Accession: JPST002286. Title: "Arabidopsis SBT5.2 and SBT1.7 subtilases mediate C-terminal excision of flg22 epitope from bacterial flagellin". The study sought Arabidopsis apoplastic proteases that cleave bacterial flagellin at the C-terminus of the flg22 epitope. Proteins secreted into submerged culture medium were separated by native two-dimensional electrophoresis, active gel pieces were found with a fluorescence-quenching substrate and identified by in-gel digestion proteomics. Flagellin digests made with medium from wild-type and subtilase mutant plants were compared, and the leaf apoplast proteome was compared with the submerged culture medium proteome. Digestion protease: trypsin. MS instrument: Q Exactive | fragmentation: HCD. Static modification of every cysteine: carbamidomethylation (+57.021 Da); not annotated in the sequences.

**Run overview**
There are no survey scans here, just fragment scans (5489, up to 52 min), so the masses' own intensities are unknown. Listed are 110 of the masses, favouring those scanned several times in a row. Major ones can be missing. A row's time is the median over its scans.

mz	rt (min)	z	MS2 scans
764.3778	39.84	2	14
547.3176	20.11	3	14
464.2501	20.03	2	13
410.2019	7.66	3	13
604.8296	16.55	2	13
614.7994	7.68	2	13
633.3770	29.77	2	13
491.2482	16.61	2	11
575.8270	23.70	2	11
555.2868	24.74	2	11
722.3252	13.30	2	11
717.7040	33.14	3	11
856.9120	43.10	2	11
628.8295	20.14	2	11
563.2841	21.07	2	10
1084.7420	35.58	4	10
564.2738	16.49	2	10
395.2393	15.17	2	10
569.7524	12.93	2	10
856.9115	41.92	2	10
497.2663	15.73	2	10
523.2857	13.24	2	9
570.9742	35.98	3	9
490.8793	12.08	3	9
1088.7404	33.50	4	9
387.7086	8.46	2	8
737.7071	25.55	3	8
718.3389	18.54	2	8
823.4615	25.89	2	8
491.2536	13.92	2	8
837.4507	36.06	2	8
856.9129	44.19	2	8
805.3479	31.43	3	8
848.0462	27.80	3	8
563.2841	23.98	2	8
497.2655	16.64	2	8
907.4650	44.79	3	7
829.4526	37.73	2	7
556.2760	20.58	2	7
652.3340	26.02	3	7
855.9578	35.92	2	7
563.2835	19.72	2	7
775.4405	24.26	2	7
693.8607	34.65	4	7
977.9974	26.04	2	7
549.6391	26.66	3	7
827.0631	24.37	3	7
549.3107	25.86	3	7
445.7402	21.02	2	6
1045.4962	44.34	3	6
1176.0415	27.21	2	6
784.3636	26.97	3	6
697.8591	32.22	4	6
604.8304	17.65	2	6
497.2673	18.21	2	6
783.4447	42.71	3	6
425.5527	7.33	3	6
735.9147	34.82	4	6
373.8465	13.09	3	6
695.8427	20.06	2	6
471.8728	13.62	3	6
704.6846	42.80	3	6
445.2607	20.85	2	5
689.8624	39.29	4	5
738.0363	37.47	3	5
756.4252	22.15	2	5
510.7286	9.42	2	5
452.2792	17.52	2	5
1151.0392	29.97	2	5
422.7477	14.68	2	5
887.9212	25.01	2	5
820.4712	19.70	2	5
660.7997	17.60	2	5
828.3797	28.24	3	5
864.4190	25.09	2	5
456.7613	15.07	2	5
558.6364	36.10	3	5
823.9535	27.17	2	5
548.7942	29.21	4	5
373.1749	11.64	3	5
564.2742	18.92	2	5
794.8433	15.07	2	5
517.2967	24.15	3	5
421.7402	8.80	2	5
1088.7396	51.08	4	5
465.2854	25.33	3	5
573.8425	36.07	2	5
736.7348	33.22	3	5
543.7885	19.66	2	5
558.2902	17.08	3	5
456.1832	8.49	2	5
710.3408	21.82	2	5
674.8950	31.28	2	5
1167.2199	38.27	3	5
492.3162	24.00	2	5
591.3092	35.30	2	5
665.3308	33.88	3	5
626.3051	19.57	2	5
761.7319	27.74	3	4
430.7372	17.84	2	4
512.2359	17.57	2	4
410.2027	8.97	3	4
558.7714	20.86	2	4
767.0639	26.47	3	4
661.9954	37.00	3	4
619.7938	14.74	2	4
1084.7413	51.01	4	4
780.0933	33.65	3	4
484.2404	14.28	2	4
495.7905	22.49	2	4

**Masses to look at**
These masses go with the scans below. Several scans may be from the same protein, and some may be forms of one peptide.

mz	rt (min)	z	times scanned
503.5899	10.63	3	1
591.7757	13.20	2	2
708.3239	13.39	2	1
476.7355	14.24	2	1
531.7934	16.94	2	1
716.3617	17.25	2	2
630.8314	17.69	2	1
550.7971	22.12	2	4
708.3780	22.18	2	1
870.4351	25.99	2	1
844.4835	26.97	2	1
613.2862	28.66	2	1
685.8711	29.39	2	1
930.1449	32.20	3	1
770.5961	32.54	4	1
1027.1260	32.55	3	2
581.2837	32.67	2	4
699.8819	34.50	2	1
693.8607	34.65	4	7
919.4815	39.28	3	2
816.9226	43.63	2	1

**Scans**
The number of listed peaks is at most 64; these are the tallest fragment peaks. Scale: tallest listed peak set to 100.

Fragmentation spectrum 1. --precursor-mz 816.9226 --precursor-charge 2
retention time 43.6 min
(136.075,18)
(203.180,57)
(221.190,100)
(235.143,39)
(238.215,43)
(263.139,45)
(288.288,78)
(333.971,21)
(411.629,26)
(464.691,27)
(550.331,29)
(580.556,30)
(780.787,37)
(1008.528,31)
Putative peptide: YVAAYSIAM[Oxidation]PYIVR
Match probability: 0.60
Labelled peaks:
136.075  imm. Y
235.143  a2
263.139  b2
550.331  y4

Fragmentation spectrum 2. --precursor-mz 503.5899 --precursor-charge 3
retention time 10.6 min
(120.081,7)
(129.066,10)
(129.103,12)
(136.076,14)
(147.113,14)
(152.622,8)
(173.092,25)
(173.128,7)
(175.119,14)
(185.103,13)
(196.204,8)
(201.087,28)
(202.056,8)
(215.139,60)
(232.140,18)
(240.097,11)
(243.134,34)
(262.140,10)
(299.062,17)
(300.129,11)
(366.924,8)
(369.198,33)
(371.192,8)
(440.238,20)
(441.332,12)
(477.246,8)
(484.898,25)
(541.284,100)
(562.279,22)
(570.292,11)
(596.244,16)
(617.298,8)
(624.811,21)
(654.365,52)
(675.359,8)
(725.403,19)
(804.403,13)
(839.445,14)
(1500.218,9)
Putative peptide: LEQGGANNAITAHGR
Match probability: 0.99
Labelled peaks:
129.066  int GA
173.092  int TA
175.119  y1
185.103  y3²⁺
215.139  a2
232.140  y2
243.134  b2
262.140  y5-H2O²⁺
300.129  int ANN
369.198  y3
371.192  b3
440.238  y4
477.246  y9²⁺
541.284  y5
624.811  y13-H2O²⁺
654.365  y6
725.403  y7
839.445  y8

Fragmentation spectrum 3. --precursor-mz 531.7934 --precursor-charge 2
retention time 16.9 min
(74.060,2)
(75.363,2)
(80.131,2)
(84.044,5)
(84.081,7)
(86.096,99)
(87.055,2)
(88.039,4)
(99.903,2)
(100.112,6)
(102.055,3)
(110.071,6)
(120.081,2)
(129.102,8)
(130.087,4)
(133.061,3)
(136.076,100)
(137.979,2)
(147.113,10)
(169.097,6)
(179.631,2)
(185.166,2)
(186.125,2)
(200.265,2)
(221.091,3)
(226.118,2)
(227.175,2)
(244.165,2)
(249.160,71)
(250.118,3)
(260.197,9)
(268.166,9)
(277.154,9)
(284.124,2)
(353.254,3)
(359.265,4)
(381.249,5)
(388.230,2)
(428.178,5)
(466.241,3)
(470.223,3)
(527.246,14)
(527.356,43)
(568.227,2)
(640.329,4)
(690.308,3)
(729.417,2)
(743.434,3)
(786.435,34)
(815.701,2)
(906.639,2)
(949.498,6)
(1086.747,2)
Putative peptide: LYGSDPAVIK
Match probability: 0.99
Labelled peaks:
84.081  imm. K-NH3
86.096  imm. L/I
88.039  imm. D
129.102  y1-H2O
130.087  y1-NH3
136.076  imm. Y
147.113  y1
169.097  int PA
221.091  int YG
249.160  a2
260.197  y2
268.166  int PAV
277.154  b2
284.124  int DPA
359.265  y3
381.249  int PAVI
527.356  y5
729.417  y7
786.435  y8
949.498  y9

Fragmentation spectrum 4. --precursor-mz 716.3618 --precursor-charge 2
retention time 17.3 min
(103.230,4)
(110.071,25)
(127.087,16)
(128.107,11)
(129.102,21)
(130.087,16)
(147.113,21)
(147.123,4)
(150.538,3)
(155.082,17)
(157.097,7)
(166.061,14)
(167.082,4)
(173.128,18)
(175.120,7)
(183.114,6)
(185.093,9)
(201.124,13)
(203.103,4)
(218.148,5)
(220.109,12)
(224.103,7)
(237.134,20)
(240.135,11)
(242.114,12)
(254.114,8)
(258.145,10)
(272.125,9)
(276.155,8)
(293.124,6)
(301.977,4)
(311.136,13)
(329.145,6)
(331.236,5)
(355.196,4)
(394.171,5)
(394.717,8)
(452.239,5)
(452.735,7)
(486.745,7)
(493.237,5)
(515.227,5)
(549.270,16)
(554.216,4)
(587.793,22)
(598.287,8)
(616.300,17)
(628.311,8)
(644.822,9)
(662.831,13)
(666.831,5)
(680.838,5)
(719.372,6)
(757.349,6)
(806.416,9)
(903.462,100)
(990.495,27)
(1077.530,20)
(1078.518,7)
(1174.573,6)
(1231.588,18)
Putative peptide: VTGPSSPSGICIEK
Match probability: 0.99
Labelled peaks:
127.087  int GP-CO
129.102  y1-H2O
130.087  y1-NH3
147.113  y1
155.082  int GP
157.097  int PS-CO
167.082  int PS-H2O
173.128  a2
183.114  b2-H2O
185.093  int PS
201.124  b2
224.103  int GPS-H2O
240.135  b3-H2O
242.114  int GPS
254.114  int PSS-H2O
258.145  b3
272.125  int PSS
276.155  y2
329.145  int GPSS
355.196  b4
452.239  y8²⁺
486.745  y9-H2O²⁺
515.227  int PSGIC
549.270  y4
587.793  y11²⁺
616.300  y12²⁺
628.311  int PSGICI
666.831  y13²⁺
719.372  y6
806.416  y7
903.462  y8
990.495  y9
1077.530  y10
1174.573  y11
1231.588  y12

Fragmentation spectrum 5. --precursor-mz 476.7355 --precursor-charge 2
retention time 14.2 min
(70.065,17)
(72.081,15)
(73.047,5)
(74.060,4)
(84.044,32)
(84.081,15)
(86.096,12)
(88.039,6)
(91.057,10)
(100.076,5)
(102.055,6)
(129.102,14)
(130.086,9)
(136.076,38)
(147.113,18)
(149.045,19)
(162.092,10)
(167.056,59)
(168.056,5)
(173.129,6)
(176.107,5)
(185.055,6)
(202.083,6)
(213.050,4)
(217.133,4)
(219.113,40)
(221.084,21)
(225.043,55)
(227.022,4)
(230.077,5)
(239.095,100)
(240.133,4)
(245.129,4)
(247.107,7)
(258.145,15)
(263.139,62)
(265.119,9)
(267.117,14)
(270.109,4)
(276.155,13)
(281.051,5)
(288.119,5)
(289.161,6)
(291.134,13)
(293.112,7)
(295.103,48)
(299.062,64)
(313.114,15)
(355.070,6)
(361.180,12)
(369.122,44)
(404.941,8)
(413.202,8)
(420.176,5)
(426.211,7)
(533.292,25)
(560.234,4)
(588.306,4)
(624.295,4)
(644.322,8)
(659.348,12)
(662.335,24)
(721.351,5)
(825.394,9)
Putative peptide: ASSSSSAVEK
Match probability: 0.30
Labelled peaks:
72.081  imm. V
84.044  imm. E-H2O
84.081  imm. K-NH3
102.055  imm. E
129.102  y1-H2O
130.086  y1-NH3
147.113  y1
258.145  y2-H2O
276.155  y2
420.176  b5
533.292  y5
560.234  b7-H2O

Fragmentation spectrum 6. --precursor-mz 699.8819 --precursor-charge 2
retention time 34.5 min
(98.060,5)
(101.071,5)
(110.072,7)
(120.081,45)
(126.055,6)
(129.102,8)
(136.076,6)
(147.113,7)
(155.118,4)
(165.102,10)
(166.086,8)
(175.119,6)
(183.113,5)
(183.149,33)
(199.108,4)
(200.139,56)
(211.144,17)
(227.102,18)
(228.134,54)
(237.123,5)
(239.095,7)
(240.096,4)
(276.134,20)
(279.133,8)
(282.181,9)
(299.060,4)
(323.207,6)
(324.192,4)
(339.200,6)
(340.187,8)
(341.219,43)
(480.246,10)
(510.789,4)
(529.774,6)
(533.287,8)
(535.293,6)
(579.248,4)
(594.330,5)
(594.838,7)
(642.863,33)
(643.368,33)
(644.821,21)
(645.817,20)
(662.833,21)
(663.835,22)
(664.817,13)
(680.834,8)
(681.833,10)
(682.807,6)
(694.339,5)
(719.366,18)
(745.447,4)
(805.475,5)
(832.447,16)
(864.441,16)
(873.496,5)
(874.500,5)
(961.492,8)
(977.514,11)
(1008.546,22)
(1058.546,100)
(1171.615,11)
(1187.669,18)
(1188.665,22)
Putative peptide: NLLPEIWAMGVR
Match probability: 0.99
Labelled peaks:
175.119  y1
200.139  a2
228.134  b2
323.207  b3-H2O
324.192  b3-NH3
340.187  int LPE
341.219  b3
529.774  y9²⁺
533.287  y5
642.863  y11²⁺
643.368  y11²⁺ isotope
719.366  y6
832.447  y7
961.492  y8
1058.546  y9
Another precursor seems to contribute: IPPIIGLVDEGFK/2 at m/z 699.41, with y1 147.113, b2 211.144, y4 480.246, y6 694.339, y8 864.441, y11 1187.669

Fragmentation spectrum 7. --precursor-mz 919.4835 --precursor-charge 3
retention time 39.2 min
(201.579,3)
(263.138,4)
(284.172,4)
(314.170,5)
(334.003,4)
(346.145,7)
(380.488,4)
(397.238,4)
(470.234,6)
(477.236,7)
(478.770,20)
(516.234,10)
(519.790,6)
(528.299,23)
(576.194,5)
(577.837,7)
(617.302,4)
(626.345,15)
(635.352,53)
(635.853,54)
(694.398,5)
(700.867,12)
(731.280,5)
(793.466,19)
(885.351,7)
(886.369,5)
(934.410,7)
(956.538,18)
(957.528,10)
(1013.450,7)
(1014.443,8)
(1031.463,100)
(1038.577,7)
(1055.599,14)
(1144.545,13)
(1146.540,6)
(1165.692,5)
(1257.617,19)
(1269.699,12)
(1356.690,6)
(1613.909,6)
Putative peptide: QQRPLAVYVVDMVLLPGEMFGEHK
Match probability: 0.99
Labelled peaks:
263.138  int VY
284.172  y2
314.170  int VVD
346.145  int VDM
397.238  b7²⁺
470.234  y4
477.236  int YVVD
478.770  b8²⁺
516.234  y9²⁺
519.790  b9-NH3²⁺
528.299  b9²⁺
577.837  b10²⁺
617.302  y5
626.345  b11-H2O²⁺
635.352  b11²⁺
635.853  b11²⁺ isotope
694.398  b6
700.867  b12²⁺
793.466  b7
934.410  y8
956.538  b8
1013.450  y9-H2O
1014.443  y9-NH3
1031.463  y9
1038.577  b9-NH3
1055.599  b9
1144.545  y10
1257.617  y11
1269.699  b11
1356.690  y12

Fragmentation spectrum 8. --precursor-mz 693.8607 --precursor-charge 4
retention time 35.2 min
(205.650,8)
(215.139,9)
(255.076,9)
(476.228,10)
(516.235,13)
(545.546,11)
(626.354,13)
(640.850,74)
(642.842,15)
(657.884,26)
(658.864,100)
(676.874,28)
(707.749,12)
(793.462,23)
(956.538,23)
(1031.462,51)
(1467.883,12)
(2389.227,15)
Against scan 7, the neutral mass is about 15.99 Da heavier. Shared peaks include scan 7's b7, b8, y9 and y9²⁺.
Putative peptide: QQRPLAVYVVDM[Oxidation]VLLPGEMFGEHK
Match probability: 0.60
Labelled peaks:
516.235  y9²⁺
626.354  b11-H2O²⁺
793.462  b7
956.538  b8
1031.462  y9

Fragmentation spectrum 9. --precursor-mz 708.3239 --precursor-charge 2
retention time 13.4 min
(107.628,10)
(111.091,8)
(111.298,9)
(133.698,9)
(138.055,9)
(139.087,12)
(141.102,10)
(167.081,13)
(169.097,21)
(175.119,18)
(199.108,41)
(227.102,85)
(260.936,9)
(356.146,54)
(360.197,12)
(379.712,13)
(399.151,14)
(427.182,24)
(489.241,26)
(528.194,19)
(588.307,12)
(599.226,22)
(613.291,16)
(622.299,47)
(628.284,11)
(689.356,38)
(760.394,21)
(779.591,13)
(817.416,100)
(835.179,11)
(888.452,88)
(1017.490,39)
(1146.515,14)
Putative peptide: GDPEEAGATVENAR
Match probability: 0.99
Labelled peaks:
175.119  y1
199.108  int PE-CO
227.102  int PE
356.146  int PEE
360.197  y3
399.151  b4
427.182  int PEEA
489.241  y4
528.194  b5
588.307  y5
599.226  b6
613.291  y12-H2O²⁺
622.299  y12²⁺
689.356  y6
760.394  y7
817.416  y8
888.452  y9
1017.490  y10

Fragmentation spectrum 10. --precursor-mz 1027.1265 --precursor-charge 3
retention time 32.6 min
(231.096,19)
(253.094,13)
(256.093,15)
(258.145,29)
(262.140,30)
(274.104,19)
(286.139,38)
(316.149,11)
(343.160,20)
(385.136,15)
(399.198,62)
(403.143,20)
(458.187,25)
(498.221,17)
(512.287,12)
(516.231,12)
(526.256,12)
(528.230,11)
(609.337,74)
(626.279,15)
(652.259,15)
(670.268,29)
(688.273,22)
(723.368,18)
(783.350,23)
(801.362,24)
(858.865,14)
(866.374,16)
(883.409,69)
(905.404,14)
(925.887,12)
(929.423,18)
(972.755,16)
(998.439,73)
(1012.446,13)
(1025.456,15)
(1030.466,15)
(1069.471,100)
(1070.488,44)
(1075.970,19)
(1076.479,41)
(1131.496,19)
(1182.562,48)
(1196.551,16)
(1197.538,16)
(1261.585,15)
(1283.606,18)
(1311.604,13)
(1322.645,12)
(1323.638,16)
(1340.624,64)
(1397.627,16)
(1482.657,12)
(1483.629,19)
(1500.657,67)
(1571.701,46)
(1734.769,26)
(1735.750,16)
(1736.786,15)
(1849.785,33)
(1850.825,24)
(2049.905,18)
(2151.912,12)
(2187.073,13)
Putative peptide: DGIGDTELQTSIDYACGTLADCNPIHDK
Match probability: 0.99
Labelled peaks:
231.096  int TE
253.094  int HD
256.093  int GDT-H2O
258.145  a3
262.140  y2
274.104  int GDT
286.139  b3
316.149  int SID
343.160  b4
399.198  y3
403.143  int GDTE
458.187  b5
512.287  y4
609.337  y5
670.268  b7-H2O
688.273  b7
723.368  y6
783.350  b8-H2O
801.362  b8
858.865  y15-H2O²⁺
866.374  y7-NH3
883.409  y7
929.423  b9
998.439  y8
1012.446  b10-H2O
1025.456  y18²⁺
1030.466  b10
1069.471  y9
1075.970  y19²⁺
1076.479  y19²⁺ isotope
1131.496  y20-NH3²⁺
1182.562  y10
1196.551  y21²⁺
1283.606  y11
1311.604  y23²⁺
1340.624  y12
1397.627  y25²⁺
1482.657  y27²⁺
1483.629  y13-NH3
1500.657  y13
1571.701  y14
1734.769  y15
1849.785  y16
2049.905  y18

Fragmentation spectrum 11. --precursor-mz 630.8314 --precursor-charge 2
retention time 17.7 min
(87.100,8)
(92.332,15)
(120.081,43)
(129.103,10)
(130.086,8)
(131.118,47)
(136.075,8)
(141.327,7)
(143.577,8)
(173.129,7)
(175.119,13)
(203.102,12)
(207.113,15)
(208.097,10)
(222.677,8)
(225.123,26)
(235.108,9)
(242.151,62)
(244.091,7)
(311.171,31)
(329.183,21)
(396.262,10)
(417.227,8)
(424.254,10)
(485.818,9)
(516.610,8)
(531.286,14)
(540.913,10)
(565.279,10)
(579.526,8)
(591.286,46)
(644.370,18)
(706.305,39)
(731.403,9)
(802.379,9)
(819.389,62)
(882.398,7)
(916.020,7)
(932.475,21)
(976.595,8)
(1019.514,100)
Putative peptide: IQSILDSSAGNR
Match probability: 0.99
Labelled peaks:
175.119  y1
225.123  b2-NH3
242.151  b2
311.171  b3-H2O
329.183  b3
424.254  b4-H2O
565.279  y11-H2O²⁺
591.286  y6
802.379  y8-NH3
932.475  y9
1019.514  y10

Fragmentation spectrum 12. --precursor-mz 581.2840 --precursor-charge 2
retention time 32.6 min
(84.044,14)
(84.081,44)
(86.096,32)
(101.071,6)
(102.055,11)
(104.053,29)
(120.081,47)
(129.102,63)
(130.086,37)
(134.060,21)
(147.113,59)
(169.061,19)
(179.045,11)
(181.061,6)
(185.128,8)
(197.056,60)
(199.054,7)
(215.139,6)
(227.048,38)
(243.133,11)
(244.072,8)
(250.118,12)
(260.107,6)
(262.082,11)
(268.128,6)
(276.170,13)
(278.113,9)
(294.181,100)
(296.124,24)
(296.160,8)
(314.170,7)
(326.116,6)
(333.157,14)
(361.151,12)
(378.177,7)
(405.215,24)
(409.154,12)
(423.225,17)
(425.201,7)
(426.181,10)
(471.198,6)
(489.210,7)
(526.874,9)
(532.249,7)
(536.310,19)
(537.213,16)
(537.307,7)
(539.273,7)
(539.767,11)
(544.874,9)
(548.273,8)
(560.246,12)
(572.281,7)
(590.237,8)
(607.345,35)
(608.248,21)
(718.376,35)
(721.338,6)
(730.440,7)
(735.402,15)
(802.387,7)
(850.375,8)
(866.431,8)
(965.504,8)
Putative peptide: KSICTYDFK
Match probability: 0.90
Labelled peaks:
84.081  imm. K-NH3
86.096  imm. L/I
120.081  imm. F
129.102  y1-H2O
130.086  y1-NH3
147.113  y1
276.170  y2-H2O
294.181  y2
426.181  b7-NH3²⁺
572.281  y4
850.375  b7-H2O

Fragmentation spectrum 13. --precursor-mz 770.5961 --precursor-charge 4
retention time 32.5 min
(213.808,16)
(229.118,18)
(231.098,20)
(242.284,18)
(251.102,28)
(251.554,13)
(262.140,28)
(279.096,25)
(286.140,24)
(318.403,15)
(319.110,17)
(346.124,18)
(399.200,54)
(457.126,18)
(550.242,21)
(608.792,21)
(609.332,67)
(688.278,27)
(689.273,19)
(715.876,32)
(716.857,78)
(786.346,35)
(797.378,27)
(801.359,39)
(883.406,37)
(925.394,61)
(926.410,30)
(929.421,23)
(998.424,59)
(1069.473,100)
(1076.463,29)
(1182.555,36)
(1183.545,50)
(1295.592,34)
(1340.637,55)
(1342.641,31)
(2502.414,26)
The same neutral mass as scan 10, at another charge and at about the same time. Recurring here: scan 10's y2, y3, y5, y7, y8, y9, y10 and y12.
Putative peptide: DGIGDTELQTSIDYACGTLADCNPIHDK
Match probability: 0.99
Labelled peaks:
229.118  int ID
231.098  int TE
251.102  int DY-CO
262.140  y2
279.096  int DY
286.140  b3
346.124  int DTE
399.200  y3
609.332  y5
688.278  b7
786.346  y14²⁺
801.359  b8
883.406  y7
925.394  y16²⁺
929.421  b9
998.424  y8
1069.473  y9
1182.555  y10
1340.637  y12

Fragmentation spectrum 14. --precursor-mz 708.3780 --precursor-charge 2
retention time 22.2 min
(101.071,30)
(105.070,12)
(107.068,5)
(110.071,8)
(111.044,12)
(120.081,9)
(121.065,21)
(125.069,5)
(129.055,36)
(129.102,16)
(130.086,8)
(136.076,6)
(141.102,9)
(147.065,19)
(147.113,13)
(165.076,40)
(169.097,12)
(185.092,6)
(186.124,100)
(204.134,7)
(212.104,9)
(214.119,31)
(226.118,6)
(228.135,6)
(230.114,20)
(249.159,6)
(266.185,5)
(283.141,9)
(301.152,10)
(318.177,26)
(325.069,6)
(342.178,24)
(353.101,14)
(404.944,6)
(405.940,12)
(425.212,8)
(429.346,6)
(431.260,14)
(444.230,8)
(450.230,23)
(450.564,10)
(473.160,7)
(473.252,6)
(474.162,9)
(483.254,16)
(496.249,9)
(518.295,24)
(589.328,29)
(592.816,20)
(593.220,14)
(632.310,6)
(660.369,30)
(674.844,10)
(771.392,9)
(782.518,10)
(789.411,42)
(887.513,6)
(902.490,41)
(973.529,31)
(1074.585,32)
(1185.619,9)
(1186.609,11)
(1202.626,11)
Putative peptide: NVQTALEAASLGGGK
Match probability: 0.99
Labelled peaks:
101.071  imm. Q
129.102  y1-H2O
130.086  y1-NH3
147.113  y1
186.124  a2
204.134  y2
212.104  int QT-H2O
214.119  b2
228.135  int VQ
230.114  int QT
301.152  y4-NH3
318.177  y4
342.178  b3
425.212  b4-H2O
431.260  y5
496.249  b5-H2O
518.295  y6
589.328  y7
592.816  y13-H2O²⁺
660.369  y8
771.392  y9-H2O
789.411  y9
902.490  y10
973.529  y11
1074.585  y12
1185.619  y13-NH3
1202.626  y13

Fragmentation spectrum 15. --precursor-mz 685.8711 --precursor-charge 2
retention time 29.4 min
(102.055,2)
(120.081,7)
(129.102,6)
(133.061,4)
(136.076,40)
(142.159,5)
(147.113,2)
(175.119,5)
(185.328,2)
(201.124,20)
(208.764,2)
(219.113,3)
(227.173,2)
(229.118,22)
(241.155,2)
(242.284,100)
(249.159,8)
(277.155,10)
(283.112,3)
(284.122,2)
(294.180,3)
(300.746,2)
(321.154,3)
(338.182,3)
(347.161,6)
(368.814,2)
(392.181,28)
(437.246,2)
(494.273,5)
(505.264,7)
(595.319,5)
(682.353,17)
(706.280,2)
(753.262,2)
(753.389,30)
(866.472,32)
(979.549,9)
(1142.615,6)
Putative peptide: DIYLLASTGVYR
Match probability: 0.99
Labelled peaks:
136.076  imm. Y
175.119  y1
201.124  a2
227.173  int LL
229.118  b2
249.159  int IY-CO
277.155  int IY
321.154  y2-NH3
338.182  y2
392.181  b3
437.246  y3
494.273  y4
505.264  b4
595.319  y5
682.353  y6
753.389  y7
866.472  y8
979.549  y9
1142.615  y10

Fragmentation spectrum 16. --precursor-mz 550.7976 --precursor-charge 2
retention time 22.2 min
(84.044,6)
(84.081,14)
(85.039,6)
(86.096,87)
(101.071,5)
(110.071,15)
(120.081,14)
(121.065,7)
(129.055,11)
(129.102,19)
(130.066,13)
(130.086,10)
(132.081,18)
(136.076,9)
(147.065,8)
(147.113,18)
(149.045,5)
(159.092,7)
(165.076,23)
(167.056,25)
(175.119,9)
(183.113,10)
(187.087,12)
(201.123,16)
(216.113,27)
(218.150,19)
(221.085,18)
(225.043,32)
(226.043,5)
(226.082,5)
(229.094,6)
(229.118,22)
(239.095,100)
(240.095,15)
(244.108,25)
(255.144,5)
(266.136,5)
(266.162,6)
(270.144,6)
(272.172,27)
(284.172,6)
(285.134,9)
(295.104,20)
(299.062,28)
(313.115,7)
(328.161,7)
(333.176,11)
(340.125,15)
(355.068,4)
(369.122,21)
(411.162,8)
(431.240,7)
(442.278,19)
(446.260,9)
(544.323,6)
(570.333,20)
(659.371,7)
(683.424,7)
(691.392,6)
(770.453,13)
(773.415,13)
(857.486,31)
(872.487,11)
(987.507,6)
Putative peptide: LDVNNVLDAK
Match probability: 0.90
Labelled peaks:
84.081  imm. K-NH3
86.096  imm. L/I
129.102  y1-H2O
130.086  y1-NH3
147.113  y1
201.123  a2
218.150  y2
229.118  b2
328.161  int VNN
333.176  y3
446.260  y4
659.371  y6
773.415  y7
872.487  y8
987.507  y9
Another precursor seems to contribute: GWSSLQGIPR/2 at m/z 550.80, with y1 175.119, b2 244.108, y2 272.172, y4 442.278, y5 570.333, y6 683.424, y7 770.453, y8 857.486

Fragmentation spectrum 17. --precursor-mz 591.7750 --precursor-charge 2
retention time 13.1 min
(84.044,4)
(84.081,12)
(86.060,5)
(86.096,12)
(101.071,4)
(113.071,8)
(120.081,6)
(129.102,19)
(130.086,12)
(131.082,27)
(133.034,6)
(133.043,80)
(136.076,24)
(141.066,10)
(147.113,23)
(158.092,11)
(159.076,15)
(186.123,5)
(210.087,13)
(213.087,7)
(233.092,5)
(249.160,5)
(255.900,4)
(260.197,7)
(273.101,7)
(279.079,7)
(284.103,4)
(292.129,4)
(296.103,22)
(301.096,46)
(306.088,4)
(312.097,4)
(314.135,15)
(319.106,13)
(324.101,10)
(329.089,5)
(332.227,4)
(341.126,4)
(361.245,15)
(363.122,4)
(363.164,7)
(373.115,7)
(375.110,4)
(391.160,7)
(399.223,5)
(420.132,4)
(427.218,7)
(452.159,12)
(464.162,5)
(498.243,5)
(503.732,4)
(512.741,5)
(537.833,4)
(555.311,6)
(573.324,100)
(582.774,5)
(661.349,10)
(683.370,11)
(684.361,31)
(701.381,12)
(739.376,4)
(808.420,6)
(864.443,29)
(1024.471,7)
Putative peptide: GTCYQPDTIK
Match probability: 0.99
Labelled peaks:
84.044  imm. Q-NH3
84.081  imm. K-NH3
86.096  imm. L/I
101.071  imm. Q
129.102  y1-H2O
130.086  y1-NH3
131.082  a2
133.043  imm. C(cam)
136.076  imm. Y
141.066  b2-H2O
147.113  y1
159.076  b2
213.087  int PD
260.197  y2
292.129  int YQ
296.103  int CY-CO
301.096  b3-H2O
314.135  int PDT
319.106  b3
324.101  int CY
361.245  y3
427.218  int PDTI
452.159  int CYQ
464.162  b4-H2O
503.732  y8-H2O²⁺
512.741  y8²⁺
555.311  y5-H2O
573.324  y5
582.774  prec-H2O²⁺
683.370  y6-H2O
684.361  y6-NH3
701.381  y6
864.443  y7
1024.471  y8

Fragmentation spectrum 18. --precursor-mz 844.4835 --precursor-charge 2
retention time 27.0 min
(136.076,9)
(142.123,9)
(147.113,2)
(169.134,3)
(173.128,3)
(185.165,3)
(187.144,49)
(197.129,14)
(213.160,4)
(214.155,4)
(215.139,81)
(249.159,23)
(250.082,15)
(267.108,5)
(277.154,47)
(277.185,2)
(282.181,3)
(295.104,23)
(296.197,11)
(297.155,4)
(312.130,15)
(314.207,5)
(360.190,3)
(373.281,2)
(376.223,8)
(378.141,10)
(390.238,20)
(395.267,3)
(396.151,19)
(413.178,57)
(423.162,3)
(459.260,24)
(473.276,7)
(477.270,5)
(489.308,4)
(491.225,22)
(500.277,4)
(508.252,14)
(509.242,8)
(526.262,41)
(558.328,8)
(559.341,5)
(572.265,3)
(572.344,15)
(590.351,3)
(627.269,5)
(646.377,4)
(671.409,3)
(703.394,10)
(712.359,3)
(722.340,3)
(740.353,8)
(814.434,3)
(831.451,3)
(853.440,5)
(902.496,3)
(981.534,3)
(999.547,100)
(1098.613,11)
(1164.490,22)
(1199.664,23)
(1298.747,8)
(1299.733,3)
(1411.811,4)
Putative peptide: IYLVTVPAQGSGELLK
Match probability: 0.99
Labelled peaks:
136.076  imm. Y
147.113  y1
249.159  a2
277.154  b2
296.197  int LVT-H2O
297.155  int PAQ
314.207  int LVT
373.281  y3
376.223  int YLV
390.238  b3
477.270  int YLVT
489.308  b4
500.277  y10²⁺
559.341  y5
572.344  b5-H2O
590.351  b5
646.377  y6
671.409  b6-H2O
703.394  y7
814.434  y8-NH3
831.451  y8
902.496  y9
981.534  y10-H2O
999.547  y10
1098.613  y11
1199.664  y12
1411.811  y14

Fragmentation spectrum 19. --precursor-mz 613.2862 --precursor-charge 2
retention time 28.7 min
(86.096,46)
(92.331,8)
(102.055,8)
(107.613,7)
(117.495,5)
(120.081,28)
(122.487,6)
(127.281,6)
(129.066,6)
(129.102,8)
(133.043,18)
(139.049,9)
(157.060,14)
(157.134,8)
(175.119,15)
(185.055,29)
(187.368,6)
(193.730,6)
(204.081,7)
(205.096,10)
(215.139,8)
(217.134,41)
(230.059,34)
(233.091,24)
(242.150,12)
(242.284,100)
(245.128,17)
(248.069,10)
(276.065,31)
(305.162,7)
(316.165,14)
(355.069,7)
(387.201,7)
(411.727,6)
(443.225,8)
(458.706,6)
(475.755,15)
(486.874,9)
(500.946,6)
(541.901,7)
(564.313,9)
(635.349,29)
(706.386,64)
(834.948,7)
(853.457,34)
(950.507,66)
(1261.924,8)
Putative peptide: CDPFAAELFR
Match probability: 0.99
Labelled peaks:
86.096  imm. L/I
102.055  imm. E
120.081  imm. F
133.043  a1
175.119  y1
217.134  int PF-CO
245.128  int PF
248.069  a2
276.065  b2
305.162  y2-NH3
316.165  int PFA
387.201  int PFAA
475.755  y8²⁺
564.313  y4
635.349  y5
706.386  y6
853.457  y7
950.507  y8

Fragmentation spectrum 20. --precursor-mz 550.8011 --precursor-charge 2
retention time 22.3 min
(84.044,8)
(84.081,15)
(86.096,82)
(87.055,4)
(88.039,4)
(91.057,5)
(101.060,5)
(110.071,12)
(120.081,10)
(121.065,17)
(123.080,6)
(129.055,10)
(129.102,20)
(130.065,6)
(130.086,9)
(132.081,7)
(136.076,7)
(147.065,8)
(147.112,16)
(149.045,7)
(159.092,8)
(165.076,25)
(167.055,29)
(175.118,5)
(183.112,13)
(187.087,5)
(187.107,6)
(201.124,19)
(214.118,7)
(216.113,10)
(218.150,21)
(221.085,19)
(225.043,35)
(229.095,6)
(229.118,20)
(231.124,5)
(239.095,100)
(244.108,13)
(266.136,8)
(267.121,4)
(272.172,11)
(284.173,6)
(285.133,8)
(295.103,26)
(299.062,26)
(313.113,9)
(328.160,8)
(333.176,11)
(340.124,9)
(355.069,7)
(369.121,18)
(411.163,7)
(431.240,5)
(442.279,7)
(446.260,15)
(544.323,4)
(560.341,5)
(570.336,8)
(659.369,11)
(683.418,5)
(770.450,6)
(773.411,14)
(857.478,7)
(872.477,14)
Same precursor as scan 16 and at about the same time. Recurring here: scan 16's b2, y1, y2, y3, y4, y6, y7 and y8.
Putative peptide: LDVNNVLDAK
Match probability: 0.99
Labelled peaks:
84.081  imm. K-NH3
86.096  imm. L/I
87.055  imm. N
88.039  imm. D
129.102  y1-H2O
130.086  y1-NH3
147.112  y1
201.124  a2
218.150  y2
229.118  b2
328.160  int VNN
333.176  y3
446.260  y4
659.369  y6
773.411  y7
872.477  y8
Another precursor seems to contribute: GWSSLQGIPR/2 at m/z 550.80, with y1 175.118, b2 244.108, y2 272.172, y4 442.279, y5 570.336, y6 683.418, y7 770.450, y8 857.478

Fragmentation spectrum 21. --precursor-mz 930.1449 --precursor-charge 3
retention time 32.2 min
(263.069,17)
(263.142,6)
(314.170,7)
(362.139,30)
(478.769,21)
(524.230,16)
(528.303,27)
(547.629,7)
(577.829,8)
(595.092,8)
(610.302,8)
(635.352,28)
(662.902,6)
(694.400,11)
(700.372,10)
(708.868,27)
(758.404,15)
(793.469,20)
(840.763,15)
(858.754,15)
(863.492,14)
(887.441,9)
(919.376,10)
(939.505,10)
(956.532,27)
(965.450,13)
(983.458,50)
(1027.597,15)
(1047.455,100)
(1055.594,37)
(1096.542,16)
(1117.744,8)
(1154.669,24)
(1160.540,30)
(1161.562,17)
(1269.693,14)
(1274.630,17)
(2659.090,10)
Against scan 7, the neutral mass is about 31.98 Da heavier. The peaks in common include that scan's b6, b7, b8, b8²⁺, b9, b9²⁺, b11 and b11²⁺.
Putative peptide: QQRPLAVYVVDM[Oxidation]VLLPGEM[Oxidation]FGEHK
Match probability: 0.90
Labelled peaks:
263.069  int DM[Oxidation]
314.170  int VVD
362.139  int VDM[Oxidation]
478.769  b8²⁺
524.230  y9²⁺
528.303  b9²⁺
635.352  b11²⁺
694.400  b6
708.868  b12²⁺
758.404  b13²⁺
793.469  b7
939.505  b8-NH3
956.532  b8
983.458  y9-CH4SO
1047.455  y9
1055.594  b9
1096.542  y10-CH4SO
1154.669  b10
1160.540  y10
1269.693  b11

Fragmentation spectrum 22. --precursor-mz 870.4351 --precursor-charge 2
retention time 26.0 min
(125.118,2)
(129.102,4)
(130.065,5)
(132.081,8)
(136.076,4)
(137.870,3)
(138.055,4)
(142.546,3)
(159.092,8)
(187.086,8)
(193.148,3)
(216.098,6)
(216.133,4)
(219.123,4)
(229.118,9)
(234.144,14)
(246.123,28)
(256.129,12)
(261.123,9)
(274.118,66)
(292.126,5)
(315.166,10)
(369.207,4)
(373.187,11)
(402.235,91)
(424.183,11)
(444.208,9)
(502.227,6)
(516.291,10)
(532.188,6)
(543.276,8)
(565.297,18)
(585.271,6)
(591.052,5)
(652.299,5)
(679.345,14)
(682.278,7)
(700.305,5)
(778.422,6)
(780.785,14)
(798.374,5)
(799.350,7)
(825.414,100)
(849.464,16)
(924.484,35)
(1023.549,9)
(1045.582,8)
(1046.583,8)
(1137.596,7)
Putative peptide: SWVETNVVPYYPASK
Match probability: 0.99
Labelled peaks:
129.102  y1-H2O
136.076  imm. Y
159.092  imm. W
216.098  int TN
216.133  y2-H2O
229.118  int VE
234.144  y2
246.123  a2
256.129  int PAS
261.123  int PY
274.118  b2
315.166  int TNV
373.187  b3
402.235  y4
444.208  int VETN
502.227  b4
565.297  y5
585.271  b5-H2O
798.374  b7-H2O
825.414  y7
924.484  y8
1023.549  y9
1137.596  y10

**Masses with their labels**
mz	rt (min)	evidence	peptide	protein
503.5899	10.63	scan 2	LEQGGANNAITAHGR	PME64
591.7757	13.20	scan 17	GTCYQPDTIK	F16A14.5 (Q9LMH3)
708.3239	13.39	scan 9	GDPEEAGATVENAR	glucan endo-1,3-beta-D-glucosidase (A0A654G7V6)
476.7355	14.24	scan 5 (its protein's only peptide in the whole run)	ASSSSSAVEK (only a guess)	MUP24.14, if the peptide is right (rests on one peptide)
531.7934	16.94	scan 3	LYGSDPAVIK	glucan endo-1,3-beta-D-glucosidase (A0A654G7V6)
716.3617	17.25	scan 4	VTGPSSPSGICIEK	hypothetical protein (A0A7G2FCC5)
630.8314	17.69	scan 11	IQSILDSSAGNR	PME64
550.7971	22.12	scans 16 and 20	LDVNNVLDAK	hypothetical protein (A0A7G2FCC5)
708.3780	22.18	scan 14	NVQTALEAASLGGGK	glucan endo-1,3-beta-D-glucosidase (A0A654G7V6)
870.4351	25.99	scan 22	SWVETNVVPYYPASK	glucan endo-1,3-beta-D-glucosidase (A0A654G7V6)
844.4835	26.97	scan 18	IYLVTVPAQGSGELLK	hypothetical protein (A0A7G2FCC5)
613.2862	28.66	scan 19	CDPFAAELFR	hypothetical protein (A0A7G2FCC5)
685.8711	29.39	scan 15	DIYLLASTGVYR	hypothetical protein (A0A7G2FCC5)
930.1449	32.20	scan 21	QQRPLAVYVVDM[Oxidation]VLLPGEM[Oxidation]FGEHK	FLA9
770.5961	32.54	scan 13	DGIGDTELQTSIDYACGTLADCNPIHDK	F16A14.5 (Q9LMH3)
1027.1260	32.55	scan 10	DGIGDTELQTSIDYACGTLADCNPIHDK	F16A14.5 (Q9LMH3)
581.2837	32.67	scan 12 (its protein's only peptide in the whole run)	KSICTYDFK	Uncharacterized protein LOC107771610 (A0A1S3Y2Z8) (rests on one peptide)
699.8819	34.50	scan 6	NLLPEIWAMGVR	hypothetical protein (A0A7G2FCC5)
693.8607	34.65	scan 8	QQRPLAVYVVDM[Oxidation]VLLPGEMFGEHK (uncertain)	FLA9, if the peptide is right
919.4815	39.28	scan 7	QQRPLAVYVVDMVLLPGEMFGEHK	FLA9
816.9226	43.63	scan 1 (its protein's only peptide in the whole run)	YVAAYSIAM[Oxidation]PYIVR (uncertain)	T21L8.10, if the peptide is right (rests on one peptide)

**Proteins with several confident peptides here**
- Scans 2 and 11: 2 peptides of Probable pectinesterase/pectinesterase inhibitor 64 (PME64, Q8L7Q7, Arabidopsis thaliana). These scans cover residues 144-155 and 465-479 of its 602 residues.
- Scans 3, 9, 14 and 22: 4 peptides of glucan endo-1,3-beta-D-glucosidase (AN1_LOCUS24460, A0A654G7V6, Arabidopsis thaliana). These scans cover residues 57-66, 96-110, 138-152 and 272-285 of its 534 residues.
- Scans 4, 6, 15, 16, 18, 19 and 20: 6 peptides of hypothetical protein (AT9943_LOCUS20880, A0A7G2FCC5, Arabidopsis thaliana). These scans cover residues 85-94, 193-206, 234-249, 404-413, 437-448 and 621-632 of its 705 residues.
- Scans 10, 13 and 17: 2 peptides of F16A14.5 (Q9LMH3, Arabidopsis thaliana). These scans cover residues 83-120 of its 332 residues.